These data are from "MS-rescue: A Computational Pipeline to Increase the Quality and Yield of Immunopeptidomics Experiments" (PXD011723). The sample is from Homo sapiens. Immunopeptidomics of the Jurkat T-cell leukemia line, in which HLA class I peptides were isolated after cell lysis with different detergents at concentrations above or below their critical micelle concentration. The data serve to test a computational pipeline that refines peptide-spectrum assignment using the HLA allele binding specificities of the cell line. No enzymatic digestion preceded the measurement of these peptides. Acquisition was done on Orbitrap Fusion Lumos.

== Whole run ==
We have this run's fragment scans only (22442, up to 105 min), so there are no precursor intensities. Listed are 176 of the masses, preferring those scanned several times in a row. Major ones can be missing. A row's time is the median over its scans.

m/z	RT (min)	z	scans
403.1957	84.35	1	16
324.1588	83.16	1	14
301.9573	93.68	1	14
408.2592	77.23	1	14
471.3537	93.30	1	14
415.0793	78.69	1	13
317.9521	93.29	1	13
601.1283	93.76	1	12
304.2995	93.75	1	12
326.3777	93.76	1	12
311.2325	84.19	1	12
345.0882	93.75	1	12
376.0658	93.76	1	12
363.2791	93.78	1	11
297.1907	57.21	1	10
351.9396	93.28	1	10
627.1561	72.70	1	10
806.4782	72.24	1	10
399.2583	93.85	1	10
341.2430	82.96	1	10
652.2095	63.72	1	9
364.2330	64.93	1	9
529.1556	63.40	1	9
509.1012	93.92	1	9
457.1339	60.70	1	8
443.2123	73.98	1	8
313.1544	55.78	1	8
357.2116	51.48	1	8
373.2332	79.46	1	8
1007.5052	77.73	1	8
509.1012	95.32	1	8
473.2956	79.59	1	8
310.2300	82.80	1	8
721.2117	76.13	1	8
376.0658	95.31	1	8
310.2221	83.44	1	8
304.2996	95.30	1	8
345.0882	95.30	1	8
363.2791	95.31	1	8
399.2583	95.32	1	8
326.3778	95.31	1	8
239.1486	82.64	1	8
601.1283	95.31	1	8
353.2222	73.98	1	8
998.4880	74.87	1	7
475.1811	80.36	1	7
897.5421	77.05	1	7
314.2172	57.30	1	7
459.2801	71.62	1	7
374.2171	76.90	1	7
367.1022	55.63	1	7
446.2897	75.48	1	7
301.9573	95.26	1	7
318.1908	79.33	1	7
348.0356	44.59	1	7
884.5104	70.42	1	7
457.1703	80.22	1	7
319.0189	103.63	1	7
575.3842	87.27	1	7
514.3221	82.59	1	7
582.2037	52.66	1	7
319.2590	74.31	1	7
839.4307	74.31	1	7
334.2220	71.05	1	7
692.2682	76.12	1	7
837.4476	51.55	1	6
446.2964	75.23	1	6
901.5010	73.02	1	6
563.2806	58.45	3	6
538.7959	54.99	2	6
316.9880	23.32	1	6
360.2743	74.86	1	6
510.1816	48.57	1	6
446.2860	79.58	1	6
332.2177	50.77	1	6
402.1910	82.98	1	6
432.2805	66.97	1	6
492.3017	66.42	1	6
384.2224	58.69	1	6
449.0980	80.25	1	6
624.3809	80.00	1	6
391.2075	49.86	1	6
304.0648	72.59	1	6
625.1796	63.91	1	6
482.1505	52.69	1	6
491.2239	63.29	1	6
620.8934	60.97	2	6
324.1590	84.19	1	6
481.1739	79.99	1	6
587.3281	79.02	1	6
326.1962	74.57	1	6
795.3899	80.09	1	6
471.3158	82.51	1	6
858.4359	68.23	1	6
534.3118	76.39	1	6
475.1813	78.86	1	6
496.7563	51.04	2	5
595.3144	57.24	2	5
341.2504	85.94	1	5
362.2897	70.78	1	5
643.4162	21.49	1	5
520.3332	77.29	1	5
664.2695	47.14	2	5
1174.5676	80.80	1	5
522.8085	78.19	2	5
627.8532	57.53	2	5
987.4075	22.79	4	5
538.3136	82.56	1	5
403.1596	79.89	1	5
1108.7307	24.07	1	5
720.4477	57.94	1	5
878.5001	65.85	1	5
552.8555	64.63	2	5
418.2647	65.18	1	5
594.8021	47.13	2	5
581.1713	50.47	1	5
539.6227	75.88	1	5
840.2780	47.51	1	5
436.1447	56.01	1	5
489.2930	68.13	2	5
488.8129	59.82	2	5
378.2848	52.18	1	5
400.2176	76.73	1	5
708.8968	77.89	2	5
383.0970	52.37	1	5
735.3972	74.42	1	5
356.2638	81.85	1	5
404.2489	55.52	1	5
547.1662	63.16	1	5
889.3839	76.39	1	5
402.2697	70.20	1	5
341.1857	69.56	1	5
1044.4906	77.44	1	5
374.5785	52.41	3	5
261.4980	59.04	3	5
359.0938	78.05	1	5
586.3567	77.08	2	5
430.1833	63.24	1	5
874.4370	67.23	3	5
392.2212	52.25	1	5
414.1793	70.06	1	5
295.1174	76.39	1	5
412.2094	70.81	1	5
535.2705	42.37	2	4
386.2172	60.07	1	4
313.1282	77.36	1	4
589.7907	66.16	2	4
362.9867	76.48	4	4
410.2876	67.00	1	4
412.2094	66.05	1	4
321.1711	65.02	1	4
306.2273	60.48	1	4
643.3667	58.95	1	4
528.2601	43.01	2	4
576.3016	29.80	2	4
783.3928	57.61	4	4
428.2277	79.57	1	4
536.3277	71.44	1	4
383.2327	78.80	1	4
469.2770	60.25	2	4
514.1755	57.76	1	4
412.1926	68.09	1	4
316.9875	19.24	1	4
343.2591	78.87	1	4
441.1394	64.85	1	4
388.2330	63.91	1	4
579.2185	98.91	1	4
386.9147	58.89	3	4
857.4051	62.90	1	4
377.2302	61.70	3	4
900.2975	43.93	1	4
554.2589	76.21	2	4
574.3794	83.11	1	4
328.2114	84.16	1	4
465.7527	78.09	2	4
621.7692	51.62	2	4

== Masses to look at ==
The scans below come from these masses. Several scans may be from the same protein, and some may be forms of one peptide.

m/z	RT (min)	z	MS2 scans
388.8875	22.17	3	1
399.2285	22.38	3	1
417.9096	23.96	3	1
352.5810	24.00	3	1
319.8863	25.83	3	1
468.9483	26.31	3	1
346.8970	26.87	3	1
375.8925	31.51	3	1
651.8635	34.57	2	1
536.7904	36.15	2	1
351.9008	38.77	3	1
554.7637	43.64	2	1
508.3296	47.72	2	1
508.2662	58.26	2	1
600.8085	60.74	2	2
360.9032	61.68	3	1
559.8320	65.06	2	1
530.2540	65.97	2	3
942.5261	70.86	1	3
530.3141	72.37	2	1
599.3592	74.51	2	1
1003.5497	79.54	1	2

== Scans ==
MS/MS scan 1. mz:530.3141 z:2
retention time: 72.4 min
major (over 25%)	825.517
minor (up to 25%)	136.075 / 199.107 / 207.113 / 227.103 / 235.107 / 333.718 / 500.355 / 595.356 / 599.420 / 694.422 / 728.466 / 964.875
Peptide matches:
- AYPEVRIVL [secure]
Peak identities:
mz,ion
136.075,Imm-Y
199.107,internal PE-CO
207.113,a2
227.103,internal PE
235.107,b2
500.355,y4
595.356,internal PEVRI
599.420,y5
694.422,internal PEVRIV
728.466,y6
825.517,y7

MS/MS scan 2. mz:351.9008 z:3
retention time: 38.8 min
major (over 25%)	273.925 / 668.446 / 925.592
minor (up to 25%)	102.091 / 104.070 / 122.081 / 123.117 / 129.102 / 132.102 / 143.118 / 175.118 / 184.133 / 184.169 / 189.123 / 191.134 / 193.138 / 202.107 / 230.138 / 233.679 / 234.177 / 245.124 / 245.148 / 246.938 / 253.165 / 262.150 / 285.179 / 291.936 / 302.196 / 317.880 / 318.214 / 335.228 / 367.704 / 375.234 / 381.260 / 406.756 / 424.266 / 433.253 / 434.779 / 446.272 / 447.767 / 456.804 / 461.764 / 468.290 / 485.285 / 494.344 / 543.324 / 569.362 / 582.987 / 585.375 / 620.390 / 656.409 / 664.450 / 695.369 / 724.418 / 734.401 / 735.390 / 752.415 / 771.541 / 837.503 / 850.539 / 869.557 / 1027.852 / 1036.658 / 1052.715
Peptide matches:
- KLRIPAISR [secure]
Peak identities:
mz,ion
175.118,y1
191.134,b3-NH3²⁺
245.124,y2-NH3
262.150,y2
375.234,y3
381.260,b3-NH3
406.756,y7²⁺
446.272,y4
494.344,b4-NH3
543.324,y5
656.409,y6
925.592,y8

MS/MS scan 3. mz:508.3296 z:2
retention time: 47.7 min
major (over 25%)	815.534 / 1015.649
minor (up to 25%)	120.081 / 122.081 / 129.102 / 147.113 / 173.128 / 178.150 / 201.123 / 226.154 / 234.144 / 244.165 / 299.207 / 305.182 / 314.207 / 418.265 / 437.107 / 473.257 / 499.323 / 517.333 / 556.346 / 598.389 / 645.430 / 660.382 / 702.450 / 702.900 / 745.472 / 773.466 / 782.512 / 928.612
Peptide matches:
- SLLGKVIASK [secure]
Peak identities:
mz,ion
129.102,y1-H2O
147.113,y1
173.128,a2
201.123,b2
234.144,y2
299.207,internal LGK
305.182,y3
314.207,b3
418.265,y4
499.323,b5
517.333,y5
598.389,b6
645.430,y6
702.450,y7
782.512,b8
815.534,y8
928.612,y9
1015.649,precursor

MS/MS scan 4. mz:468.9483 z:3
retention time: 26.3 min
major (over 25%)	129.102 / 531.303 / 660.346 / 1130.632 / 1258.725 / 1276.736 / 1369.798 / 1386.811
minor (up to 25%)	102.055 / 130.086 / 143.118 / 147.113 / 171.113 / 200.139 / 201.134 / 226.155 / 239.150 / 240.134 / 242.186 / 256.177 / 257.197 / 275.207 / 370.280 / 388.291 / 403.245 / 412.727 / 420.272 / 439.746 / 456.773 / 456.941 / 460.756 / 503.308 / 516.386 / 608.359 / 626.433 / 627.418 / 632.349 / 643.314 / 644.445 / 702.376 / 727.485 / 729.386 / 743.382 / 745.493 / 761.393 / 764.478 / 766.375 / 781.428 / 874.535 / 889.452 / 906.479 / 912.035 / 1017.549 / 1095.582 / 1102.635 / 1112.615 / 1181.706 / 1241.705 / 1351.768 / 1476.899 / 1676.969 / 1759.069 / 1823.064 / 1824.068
Peptide matches:
- RVFQETQKLKK [secure]
Peak identities:
mz,ion
102.055,Imm-E
129.102,y1-H2O
130.086,y1-NH3
147.113,y1
239.150,b2-NH3
242.186,internal KL
256.177,b2
257.197,y2-H2O
275.207,y2
370.280,y3-H2O
388.291,y3
403.245,b3
503.308,a4
516.386,y4
531.303,b4
627.418,y5-NH3
632.349,a5
643.314,b5-NH3
644.445,y5
660.346,b5
727.485,y6-H2O
743.382,b6-H2O
745.493,y6
761.393,b6
874.535,y7
889.452,b7
1017.549,b8
1102.635,a9
1112.615,b9-H2O
1130.632,b9
1241.705,b10-NH3
1258.725,b10

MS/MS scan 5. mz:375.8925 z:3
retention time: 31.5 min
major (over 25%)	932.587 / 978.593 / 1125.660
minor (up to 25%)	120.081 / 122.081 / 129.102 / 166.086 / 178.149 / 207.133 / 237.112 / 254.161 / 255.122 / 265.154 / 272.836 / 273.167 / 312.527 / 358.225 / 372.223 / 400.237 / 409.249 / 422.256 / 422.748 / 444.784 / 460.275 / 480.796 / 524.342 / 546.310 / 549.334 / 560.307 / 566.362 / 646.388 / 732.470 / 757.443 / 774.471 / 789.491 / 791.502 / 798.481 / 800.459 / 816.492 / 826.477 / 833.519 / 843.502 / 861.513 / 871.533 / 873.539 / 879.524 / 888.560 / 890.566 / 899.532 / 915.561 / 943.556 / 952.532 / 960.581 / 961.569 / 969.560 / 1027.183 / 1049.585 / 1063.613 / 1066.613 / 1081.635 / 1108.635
Peptide matches:
- RPRRPPTVF [secure]
Peak identities:
mz,ion
120.081,Imm-F
166.086,y1
254.161,b2
265.154,y2
372.223,b6-NH3²⁺
422.256,b7-H2O²⁺
422.748,b7-NH3²⁺
480.796,b8²⁺
549.334,b4-NH3
560.307,y5
566.362,b4
646.388,b5-NH3
833.519,a7
843.502,b7-H2O
861.513,b7
932.587,a8
943.556,b8-NH3
952.532,y8-NH3
960.581,b8
969.560,y8
1125.660,precursor

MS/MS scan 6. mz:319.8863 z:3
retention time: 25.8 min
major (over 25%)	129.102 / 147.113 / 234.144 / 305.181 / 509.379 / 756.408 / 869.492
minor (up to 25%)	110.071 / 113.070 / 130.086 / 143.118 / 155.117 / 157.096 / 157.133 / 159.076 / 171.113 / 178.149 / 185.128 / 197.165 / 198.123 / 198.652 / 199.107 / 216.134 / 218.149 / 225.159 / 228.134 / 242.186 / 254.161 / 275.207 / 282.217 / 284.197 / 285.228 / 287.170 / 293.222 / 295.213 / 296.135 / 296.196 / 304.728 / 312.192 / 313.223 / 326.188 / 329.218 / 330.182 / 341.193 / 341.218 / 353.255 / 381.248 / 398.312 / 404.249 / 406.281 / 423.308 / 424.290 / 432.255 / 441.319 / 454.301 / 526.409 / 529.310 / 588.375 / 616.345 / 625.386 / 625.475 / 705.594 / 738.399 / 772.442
Peptide matches:
- KLKAIVASK [secure]
Peak identities:
mz,ion
129.102,y1-H2O
130.086,y1-NH3
147.113,y1
216.134,y2-H2O
225.159,b2-NH3
234.144,y2
242.186,b2
284.197,internal AIV
287.170,y3-H2O
305.181,y3
313.223,internal LKA
353.255,b3-NH3
404.249,y4
423.308,b4-H2O
424.290,b4-NH3
441.319,b4
588.375,y6

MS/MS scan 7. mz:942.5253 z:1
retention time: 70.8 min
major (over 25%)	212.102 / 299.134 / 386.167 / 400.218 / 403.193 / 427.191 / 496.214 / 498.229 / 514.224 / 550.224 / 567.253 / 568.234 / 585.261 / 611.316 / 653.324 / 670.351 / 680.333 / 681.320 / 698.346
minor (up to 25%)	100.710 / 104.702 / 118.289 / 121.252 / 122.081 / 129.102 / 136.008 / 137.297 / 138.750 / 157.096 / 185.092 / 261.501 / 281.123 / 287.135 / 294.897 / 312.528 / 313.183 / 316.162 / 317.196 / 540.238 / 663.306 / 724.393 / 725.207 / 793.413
Peptide matches:
- SPNSQALIL [secure]
Peak identities:
mz,ion
157.096,a2
185.092,b2
212.102,internal PN
287.135,internal SQA
299.134,b3
386.167,b4
400.218,internal SQAL
427.191,internal PNSQ
496.214,b5-H2O
498.229,internal PNSQA
514.224,b5
567.253,b6-H2O
568.234,b6-NH3
585.261,b6
611.316,internal PNSQAL
670.351,a7
680.333,b7-H2O
681.320,b7-NH3
698.346,b7
793.413,b8-H2O

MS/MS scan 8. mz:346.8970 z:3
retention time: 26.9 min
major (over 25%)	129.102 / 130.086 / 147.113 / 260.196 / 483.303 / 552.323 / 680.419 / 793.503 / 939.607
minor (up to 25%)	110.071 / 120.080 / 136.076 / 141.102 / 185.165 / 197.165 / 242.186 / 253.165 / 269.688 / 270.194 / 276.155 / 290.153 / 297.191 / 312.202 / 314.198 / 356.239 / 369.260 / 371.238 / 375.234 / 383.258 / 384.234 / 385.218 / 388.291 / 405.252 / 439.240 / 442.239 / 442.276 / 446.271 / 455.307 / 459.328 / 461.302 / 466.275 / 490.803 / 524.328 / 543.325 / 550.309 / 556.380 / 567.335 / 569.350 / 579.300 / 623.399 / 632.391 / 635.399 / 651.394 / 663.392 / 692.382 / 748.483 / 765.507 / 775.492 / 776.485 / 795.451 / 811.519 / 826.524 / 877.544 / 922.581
Peptide matches:
- VIRNPAKLK [secure]
Peak identities:
mz,ion
129.102,y1-H2O
130.086,y1-NH3
147.113,y1
185.165,a2
242.186,y2-H2O
260.196,y2
297.191,internal PAK
369.260,b3
384.234,internal IRN
388.291,y3
405.252,y7-NH3²⁺
439.240,internal RNPA
455.307,a4
459.328,y4
466.275,b4-NH3
483.303,b4
556.380,y5
623.399,a6
651.394,b6
826.524,y7
922.581,y8-NH3
939.607,y8

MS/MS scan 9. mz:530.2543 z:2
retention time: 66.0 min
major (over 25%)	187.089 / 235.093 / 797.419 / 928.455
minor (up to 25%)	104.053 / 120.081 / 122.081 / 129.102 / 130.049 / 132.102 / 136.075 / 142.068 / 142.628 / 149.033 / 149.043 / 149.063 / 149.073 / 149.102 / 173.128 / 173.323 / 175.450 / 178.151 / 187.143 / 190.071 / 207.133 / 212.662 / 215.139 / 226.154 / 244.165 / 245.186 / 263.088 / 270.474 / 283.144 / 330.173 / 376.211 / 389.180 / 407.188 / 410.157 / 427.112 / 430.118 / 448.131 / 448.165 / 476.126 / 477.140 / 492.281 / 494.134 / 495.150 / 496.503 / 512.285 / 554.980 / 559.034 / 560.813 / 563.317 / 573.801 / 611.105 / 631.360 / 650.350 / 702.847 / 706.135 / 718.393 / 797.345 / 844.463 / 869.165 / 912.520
Peptide matches:
- MMFSATFPK [secure]
Peak identities:
mz,ion
104.053,Imm-M
120.081,Imm-F
129.102,y1-H2O
226.154,y2-H2O
235.093,a2
244.165,y2
263.088,b2
407.188,internal FSAT
410.157,b3
492.281,y4
563.317,y5
650.350,y6
797.419,y7
928.455,y8

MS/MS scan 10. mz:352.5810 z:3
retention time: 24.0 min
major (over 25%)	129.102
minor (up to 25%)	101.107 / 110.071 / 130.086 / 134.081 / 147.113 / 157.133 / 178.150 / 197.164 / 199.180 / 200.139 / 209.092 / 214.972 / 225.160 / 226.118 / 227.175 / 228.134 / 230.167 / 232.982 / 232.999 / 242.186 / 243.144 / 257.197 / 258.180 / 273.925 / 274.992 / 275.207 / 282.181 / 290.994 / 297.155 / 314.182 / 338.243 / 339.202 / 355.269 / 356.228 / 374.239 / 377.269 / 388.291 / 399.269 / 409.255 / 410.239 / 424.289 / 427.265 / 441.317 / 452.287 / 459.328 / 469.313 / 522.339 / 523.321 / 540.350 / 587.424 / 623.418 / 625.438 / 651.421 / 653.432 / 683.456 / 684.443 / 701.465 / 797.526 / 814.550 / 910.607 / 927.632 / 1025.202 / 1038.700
Peptide matches:
- KLLNKAIKK [secure]
Peak identities:
mz,ion
101.107,a1
129.102,y1-H2O
130.086,y1-NH3
147.113,y1
225.160,b2-NH3
230.167,y4²⁺
242.186,b2
257.197,y2-H2O
258.180,y2-NH3
275.207,y2
314.182,internal NKA
338.243,b3-NH3
355.269,b3
356.228,internal LNK
388.291,y3
399.269,y7-NH3²⁺
427.265,internal LNKA
441.317,y4-H2O
452.287,b4-NH3
459.328,y4
469.313,b4
587.424,y5
651.421,b6-NH3
684.443,y6-NH3
701.465,y6
797.526,y7-NH3
814.550,y7
910.607,y8-NH3
927.632,y8

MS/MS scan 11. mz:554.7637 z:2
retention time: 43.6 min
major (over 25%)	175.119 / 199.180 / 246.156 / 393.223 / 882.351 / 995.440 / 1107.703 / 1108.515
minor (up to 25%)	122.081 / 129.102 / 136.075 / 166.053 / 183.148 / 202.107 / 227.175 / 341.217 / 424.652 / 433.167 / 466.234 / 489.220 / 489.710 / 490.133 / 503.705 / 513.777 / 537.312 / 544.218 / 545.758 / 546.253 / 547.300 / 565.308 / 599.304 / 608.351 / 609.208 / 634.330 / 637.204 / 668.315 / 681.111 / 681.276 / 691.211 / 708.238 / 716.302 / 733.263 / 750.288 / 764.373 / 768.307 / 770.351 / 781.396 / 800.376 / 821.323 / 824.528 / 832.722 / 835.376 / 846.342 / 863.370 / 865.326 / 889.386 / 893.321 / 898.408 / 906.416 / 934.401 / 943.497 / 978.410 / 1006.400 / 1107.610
Peptide matches: none found

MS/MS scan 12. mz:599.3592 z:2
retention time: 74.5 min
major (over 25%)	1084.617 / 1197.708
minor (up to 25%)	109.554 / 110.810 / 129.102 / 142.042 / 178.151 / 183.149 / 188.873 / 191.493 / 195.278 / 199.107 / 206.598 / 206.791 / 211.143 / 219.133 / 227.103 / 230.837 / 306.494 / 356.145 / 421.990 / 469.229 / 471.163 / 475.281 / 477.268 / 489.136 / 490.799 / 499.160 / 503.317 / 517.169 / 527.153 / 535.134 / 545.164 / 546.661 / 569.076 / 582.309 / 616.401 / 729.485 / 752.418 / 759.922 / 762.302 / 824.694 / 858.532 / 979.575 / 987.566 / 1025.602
Peptide matches:
- IPEEILGKVSI [secure]
Peak identities:
mz,ion
183.149,a2
199.107,internal PE-CO
211.143,b2
219.133,y2
227.103,internal PE
356.145,internal PEE
469.229,b4
503.317,y5
582.309,b5
616.401,y6
729.485,y7
752.418,b7
858.532,y8
979.575,b9
987.566,y9
1084.617,y10
1197.708,precursor

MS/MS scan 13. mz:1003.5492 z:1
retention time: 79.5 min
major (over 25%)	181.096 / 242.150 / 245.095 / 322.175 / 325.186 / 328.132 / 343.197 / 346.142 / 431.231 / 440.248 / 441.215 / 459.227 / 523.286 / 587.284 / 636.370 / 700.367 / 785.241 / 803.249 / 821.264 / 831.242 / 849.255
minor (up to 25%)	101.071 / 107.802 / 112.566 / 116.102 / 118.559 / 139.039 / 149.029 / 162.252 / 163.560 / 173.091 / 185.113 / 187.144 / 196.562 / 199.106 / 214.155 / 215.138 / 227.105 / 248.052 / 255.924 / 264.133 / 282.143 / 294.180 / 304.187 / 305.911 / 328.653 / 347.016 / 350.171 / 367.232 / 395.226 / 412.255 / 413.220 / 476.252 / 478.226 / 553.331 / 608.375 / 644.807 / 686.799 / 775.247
Peptide matches:
- M[Oxidation]PTIQITAL [secure]
Peak identities:
mz,ion
101.071,Imm-Q
181.096,b2-CH4SO
245.095,b2
282.143,b3-CH4SO
304.187,y3
325.186,internal TIQ-H2O
343.197,internal TIQ
346.142,b3
395.226,b4-CH4SO
431.231,a4
440.248,internal PTIQ
441.215,b4-H2O
459.227,b4
523.286,b5-CH4SO
553.331,internal PTIQI
587.284,b5
636.370,b6-CH4SO
700.367,b6

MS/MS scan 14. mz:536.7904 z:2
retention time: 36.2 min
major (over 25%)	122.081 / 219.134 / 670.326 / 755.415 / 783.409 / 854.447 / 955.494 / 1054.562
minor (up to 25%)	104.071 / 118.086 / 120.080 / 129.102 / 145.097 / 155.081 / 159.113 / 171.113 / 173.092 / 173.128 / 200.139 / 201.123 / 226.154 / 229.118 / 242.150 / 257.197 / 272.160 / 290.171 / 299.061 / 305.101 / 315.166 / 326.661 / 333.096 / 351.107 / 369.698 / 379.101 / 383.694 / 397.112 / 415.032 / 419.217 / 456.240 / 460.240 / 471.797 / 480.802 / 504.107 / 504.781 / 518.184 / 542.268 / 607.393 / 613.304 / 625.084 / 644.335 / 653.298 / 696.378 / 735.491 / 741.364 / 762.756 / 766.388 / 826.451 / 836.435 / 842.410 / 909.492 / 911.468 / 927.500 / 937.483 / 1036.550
Peptide matches:
- SPRSNAGIATV [secure]
Peak identities:
mz,ion
118.086,y1
145.097,internal AT-CO
155.081,internal AT-H2O
171.113,internal GI
173.092,internal AT
201.123,y2-H2O
219.134,y2
242.150,internal AGI
272.160,y3-H2O
290.171,y3
326.661,b7-H2O²⁺
383.694,b8-NH3²⁺
419.217,b9-NH3²⁺
542.268,b5
613.304,b6
653.298,b7-NH3
670.326,b7
755.415,a8
766.388,b8-NH3
783.409,b8
826.451,a9
836.435,b9-H2O
854.447,b9
927.500,a10
937.483,b10-H2O
955.494,b10

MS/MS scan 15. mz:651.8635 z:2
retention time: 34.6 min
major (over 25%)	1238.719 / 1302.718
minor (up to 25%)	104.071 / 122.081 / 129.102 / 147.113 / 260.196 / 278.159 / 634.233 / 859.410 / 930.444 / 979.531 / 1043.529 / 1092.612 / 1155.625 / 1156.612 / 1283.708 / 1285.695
Peptide matches:
- RLM[Oxidation]EQQGALLK [favoured]
- SRAVPM[Oxidation]NSALIK [outside chance]
Peak identities, assuming the first:
mz,ion
129.102,y1-H2O
147.113,y1
260.196,y2
859.410,b7
930.444,b8
979.531,b9-CH4SO
1043.529,b9
1092.612,b10-CH4SO
1156.612,b10
1302.718,precursor

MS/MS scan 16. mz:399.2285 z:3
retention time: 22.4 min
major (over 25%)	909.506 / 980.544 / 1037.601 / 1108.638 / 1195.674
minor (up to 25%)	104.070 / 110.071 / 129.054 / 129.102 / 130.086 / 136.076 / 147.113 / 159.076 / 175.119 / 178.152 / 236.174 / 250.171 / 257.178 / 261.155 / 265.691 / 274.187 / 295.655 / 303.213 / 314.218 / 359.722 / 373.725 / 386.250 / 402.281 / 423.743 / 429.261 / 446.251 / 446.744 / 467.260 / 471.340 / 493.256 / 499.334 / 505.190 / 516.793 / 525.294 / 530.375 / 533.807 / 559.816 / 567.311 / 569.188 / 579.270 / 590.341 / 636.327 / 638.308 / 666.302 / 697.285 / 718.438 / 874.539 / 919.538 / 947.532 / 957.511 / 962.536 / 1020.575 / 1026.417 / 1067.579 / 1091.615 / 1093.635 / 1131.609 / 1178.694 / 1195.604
Peptide matches:
- SAYRGMKVRK [secure]
Peak identities:
mz,ion
129.102,y1-H2O
130.086,y1-NH3
136.076,Imm-Y
147.113,y1
159.076,b2
257.178,y4-NH3²⁺
265.691,y4²⁺
303.213,y2
359.722,y6²⁺
402.281,y3
429.261,y7-NH3²⁺
530.375,y4
638.308,a6
666.302,b6
718.438,y6
874.539,y7
1020.575,y8-NH3
1037.601,y8
1091.615,y9-NH3
1108.638,y9
1195.674,precursor

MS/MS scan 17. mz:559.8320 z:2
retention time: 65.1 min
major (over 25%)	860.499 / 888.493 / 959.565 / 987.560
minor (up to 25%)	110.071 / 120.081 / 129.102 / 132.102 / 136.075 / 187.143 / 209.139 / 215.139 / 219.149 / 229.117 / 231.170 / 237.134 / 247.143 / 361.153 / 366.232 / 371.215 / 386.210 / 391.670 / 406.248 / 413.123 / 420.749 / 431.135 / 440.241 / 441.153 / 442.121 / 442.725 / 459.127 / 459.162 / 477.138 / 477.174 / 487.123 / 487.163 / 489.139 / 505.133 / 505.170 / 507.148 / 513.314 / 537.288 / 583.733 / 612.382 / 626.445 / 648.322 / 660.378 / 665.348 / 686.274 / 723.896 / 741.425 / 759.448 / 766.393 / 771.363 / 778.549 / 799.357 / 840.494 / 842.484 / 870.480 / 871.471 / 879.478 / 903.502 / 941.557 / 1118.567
Peptide matches:
- KRLDVEFVL [secure]
Peak identities:
mz,ion
120.081,Imm-F
132.102,y1
219.149,internal FV-CO
229.117,internal LD
231.170,y2
247.143,internal FV
371.215,b6²⁺
513.314,b4
612.382,b5
741.425,b6
860.499,a7
870.480,b7-H2O
871.471,b7-NH3
888.493,b7
959.565,a8
987.560,b8

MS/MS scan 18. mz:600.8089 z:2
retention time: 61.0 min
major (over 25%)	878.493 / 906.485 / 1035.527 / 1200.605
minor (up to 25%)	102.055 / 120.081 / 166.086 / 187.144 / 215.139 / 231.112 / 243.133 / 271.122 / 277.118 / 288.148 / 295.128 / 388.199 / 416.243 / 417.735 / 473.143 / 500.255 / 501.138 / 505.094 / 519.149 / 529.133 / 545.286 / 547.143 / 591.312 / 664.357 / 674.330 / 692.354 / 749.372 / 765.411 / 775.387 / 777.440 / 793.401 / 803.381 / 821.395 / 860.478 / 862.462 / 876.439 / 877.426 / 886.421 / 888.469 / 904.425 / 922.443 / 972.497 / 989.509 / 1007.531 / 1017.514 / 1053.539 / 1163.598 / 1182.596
Peptide matches:
- MRKEFTLEF [secure]
Peak identities:
mz,ion
102.055,Imm-E
120.081,Imm-F
166.086,y1
187.144,internal TL-CO
215.139,internal TL
243.133,internal LE
271.122,b2-NH3
277.118,y2-H2O
288.148,b2
295.128,y2
388.199,b6-H2O²⁺
416.243,b3
545.286,b4
664.357,a5
692.354,b5
765.411,a6
775.387,b6-H2O
793.401,b6
878.493,a7
888.469,b7-H2O
906.485,b7
1007.531,a8
1017.514,b8-H2O
1035.527,b8
1200.605,precursor

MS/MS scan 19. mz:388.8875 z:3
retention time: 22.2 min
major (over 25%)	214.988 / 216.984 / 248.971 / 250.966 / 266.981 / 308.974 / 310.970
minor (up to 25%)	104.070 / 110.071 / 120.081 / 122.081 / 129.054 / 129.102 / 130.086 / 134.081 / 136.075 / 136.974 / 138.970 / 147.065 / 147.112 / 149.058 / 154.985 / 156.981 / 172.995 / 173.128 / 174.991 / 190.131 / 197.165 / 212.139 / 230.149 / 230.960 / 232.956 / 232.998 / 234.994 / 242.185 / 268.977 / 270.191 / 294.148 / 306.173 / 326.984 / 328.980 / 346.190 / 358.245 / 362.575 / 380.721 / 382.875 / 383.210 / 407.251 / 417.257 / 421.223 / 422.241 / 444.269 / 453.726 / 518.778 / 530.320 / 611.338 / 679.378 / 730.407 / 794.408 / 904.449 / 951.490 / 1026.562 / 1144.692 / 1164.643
Peptide matches:
- RLHFGHNRK [probable]
Peak identities:
mz,ion
110.071,Imm-H
120.081,Imm-F
129.102,y1-H2O
130.086,y1-NH3
147.112,y1
270.191,b2
306.173,b5²⁺
383.210,precursor-NH3³⁺
407.251,b3
417.257,y3
611.338,b5
1164.643,precursor

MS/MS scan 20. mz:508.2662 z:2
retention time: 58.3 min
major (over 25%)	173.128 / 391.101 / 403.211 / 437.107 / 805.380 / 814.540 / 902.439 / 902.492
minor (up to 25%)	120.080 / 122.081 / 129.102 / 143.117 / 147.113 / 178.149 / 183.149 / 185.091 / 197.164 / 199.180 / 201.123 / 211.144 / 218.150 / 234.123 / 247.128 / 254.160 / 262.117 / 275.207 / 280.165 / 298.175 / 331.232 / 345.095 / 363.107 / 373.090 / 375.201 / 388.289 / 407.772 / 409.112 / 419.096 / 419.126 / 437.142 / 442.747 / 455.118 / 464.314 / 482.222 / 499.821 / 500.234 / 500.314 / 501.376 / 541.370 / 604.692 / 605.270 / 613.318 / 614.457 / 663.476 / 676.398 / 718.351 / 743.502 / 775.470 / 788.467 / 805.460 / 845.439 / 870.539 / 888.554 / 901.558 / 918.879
Peptide matches:
- LPSISDPRM [secure]
Peak identities:
mz,ion
183.149,a2
211.144,b2
280.165,b3-H2O
298.175,b3
403.211,y3
500.234,internal PSISD
605.270,y5
613.318,b6
718.351,y6
805.380,y7
902.439,y8

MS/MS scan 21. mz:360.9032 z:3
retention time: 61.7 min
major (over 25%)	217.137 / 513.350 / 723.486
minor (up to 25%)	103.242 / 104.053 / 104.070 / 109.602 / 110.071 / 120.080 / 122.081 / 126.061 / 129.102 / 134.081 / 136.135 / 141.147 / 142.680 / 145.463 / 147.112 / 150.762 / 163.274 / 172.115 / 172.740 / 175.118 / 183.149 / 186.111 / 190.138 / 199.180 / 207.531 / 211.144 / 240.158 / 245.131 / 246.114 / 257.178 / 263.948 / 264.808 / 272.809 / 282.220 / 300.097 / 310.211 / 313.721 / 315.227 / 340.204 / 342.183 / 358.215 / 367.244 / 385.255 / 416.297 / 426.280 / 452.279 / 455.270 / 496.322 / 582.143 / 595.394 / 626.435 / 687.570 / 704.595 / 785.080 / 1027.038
Peptide matches:
- MILPLPLRK [secure]
Peak identities:
mz,ion
104.053,Imm-M
129.102,y1-H2O
147.112,y1
183.149,internal LP-CO
211.144,internal LP
217.137,a2
245.131,b2
257.178,y4²⁺
313.721,y5²⁺
340.204,b3-H2O
358.215,b3
367.244,internal PLR
416.297,y3
455.270,b4
496.322,y4-NH3
513.350,y4
626.435,y5
723.486,y6

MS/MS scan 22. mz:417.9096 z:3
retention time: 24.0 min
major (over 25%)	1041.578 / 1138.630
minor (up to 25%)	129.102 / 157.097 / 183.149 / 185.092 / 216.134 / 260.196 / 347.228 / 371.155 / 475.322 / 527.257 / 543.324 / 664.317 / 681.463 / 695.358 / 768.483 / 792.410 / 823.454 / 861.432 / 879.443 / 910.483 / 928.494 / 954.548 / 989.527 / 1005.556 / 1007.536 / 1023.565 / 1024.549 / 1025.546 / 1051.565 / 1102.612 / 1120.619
Peptide matches:
- IPSADRHKSKL [probable]
Peak identities:
mz,ion
157.097,internal PS-CO
183.149,a2
185.092,internal PS
216.134,internal KS
260.196,y2
347.228,y3
371.155,internal PSAD
475.322,y4
527.257,internal PSADR
664.317,internal PSADRH
768.483,y6
954.548,y8
1023.565,y9-H2O
1024.549,y9-NH3
1041.578,y9
1102.612,b10-H2O
1120.619,b10
1138.630,y10

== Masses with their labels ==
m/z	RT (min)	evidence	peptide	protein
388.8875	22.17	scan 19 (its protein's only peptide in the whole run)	RLHFGHNRK	SLC25A12 (rests on one peptide)
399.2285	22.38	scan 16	SAYRGMKVRK	ASPM
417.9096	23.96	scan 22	IPSADRHKSKL	UBA1
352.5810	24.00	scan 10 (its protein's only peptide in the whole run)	KLLNKAIKK	HK1 (rests on one peptide)
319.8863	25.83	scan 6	KLKAIVASK	USP19
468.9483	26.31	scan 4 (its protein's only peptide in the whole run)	RVFQETQKLKK	MRPS15 (rests on one peptide)
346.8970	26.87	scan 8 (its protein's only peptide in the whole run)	VIRNPAKLK	CCDC86 (rests on one peptide)
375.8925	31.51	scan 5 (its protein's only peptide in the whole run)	RPRRPPTVF	MBD6 (rests on one peptide)
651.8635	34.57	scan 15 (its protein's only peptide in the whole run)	RLM[Oxidation]EQQGALLK (uncertain)	ODF2, if the peptide is right (rests on one peptide)
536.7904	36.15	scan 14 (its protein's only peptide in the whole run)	SPRSNAGIATV	IVNS1ABP (rests on one peptide)
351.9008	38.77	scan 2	KLRIPAISR	ASPM
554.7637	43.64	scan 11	unassigned	-
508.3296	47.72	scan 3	SLLGKVIASK	DOCK2
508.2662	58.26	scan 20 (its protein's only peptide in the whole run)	LPSISDPRM	RUNX1 (rests on one peptide)
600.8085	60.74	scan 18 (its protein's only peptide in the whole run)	MRKEFTLEF	ATP2A3 (rests on one peptide)
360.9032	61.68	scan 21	MILPLPLRK	CCDC74A (or a close relative)
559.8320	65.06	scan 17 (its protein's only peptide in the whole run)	KRLDVEFVL	CYB5R4 (rests on one peptide)
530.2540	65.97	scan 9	MMFSATFPK	DDX3X (or a close relative)
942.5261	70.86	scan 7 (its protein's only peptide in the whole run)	SPNSQALIL	CEP57L1 (rests on one peptide)
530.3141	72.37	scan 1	AYPEVRIVL	DHX9
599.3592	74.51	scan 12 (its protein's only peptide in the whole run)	IPEEILGKVSI	MAP2K2 (rests on one peptide)
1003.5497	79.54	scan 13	M[Oxidation]PTIQITAL	HEATR1

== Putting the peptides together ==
- Scans 2 and 16: 2 peptides of Abnormal spindle-like microcephaly-associated protein (ASPM, Q8IZT6). These scans cover residues 994-1002 and 2029-2038 of its 3477 residues.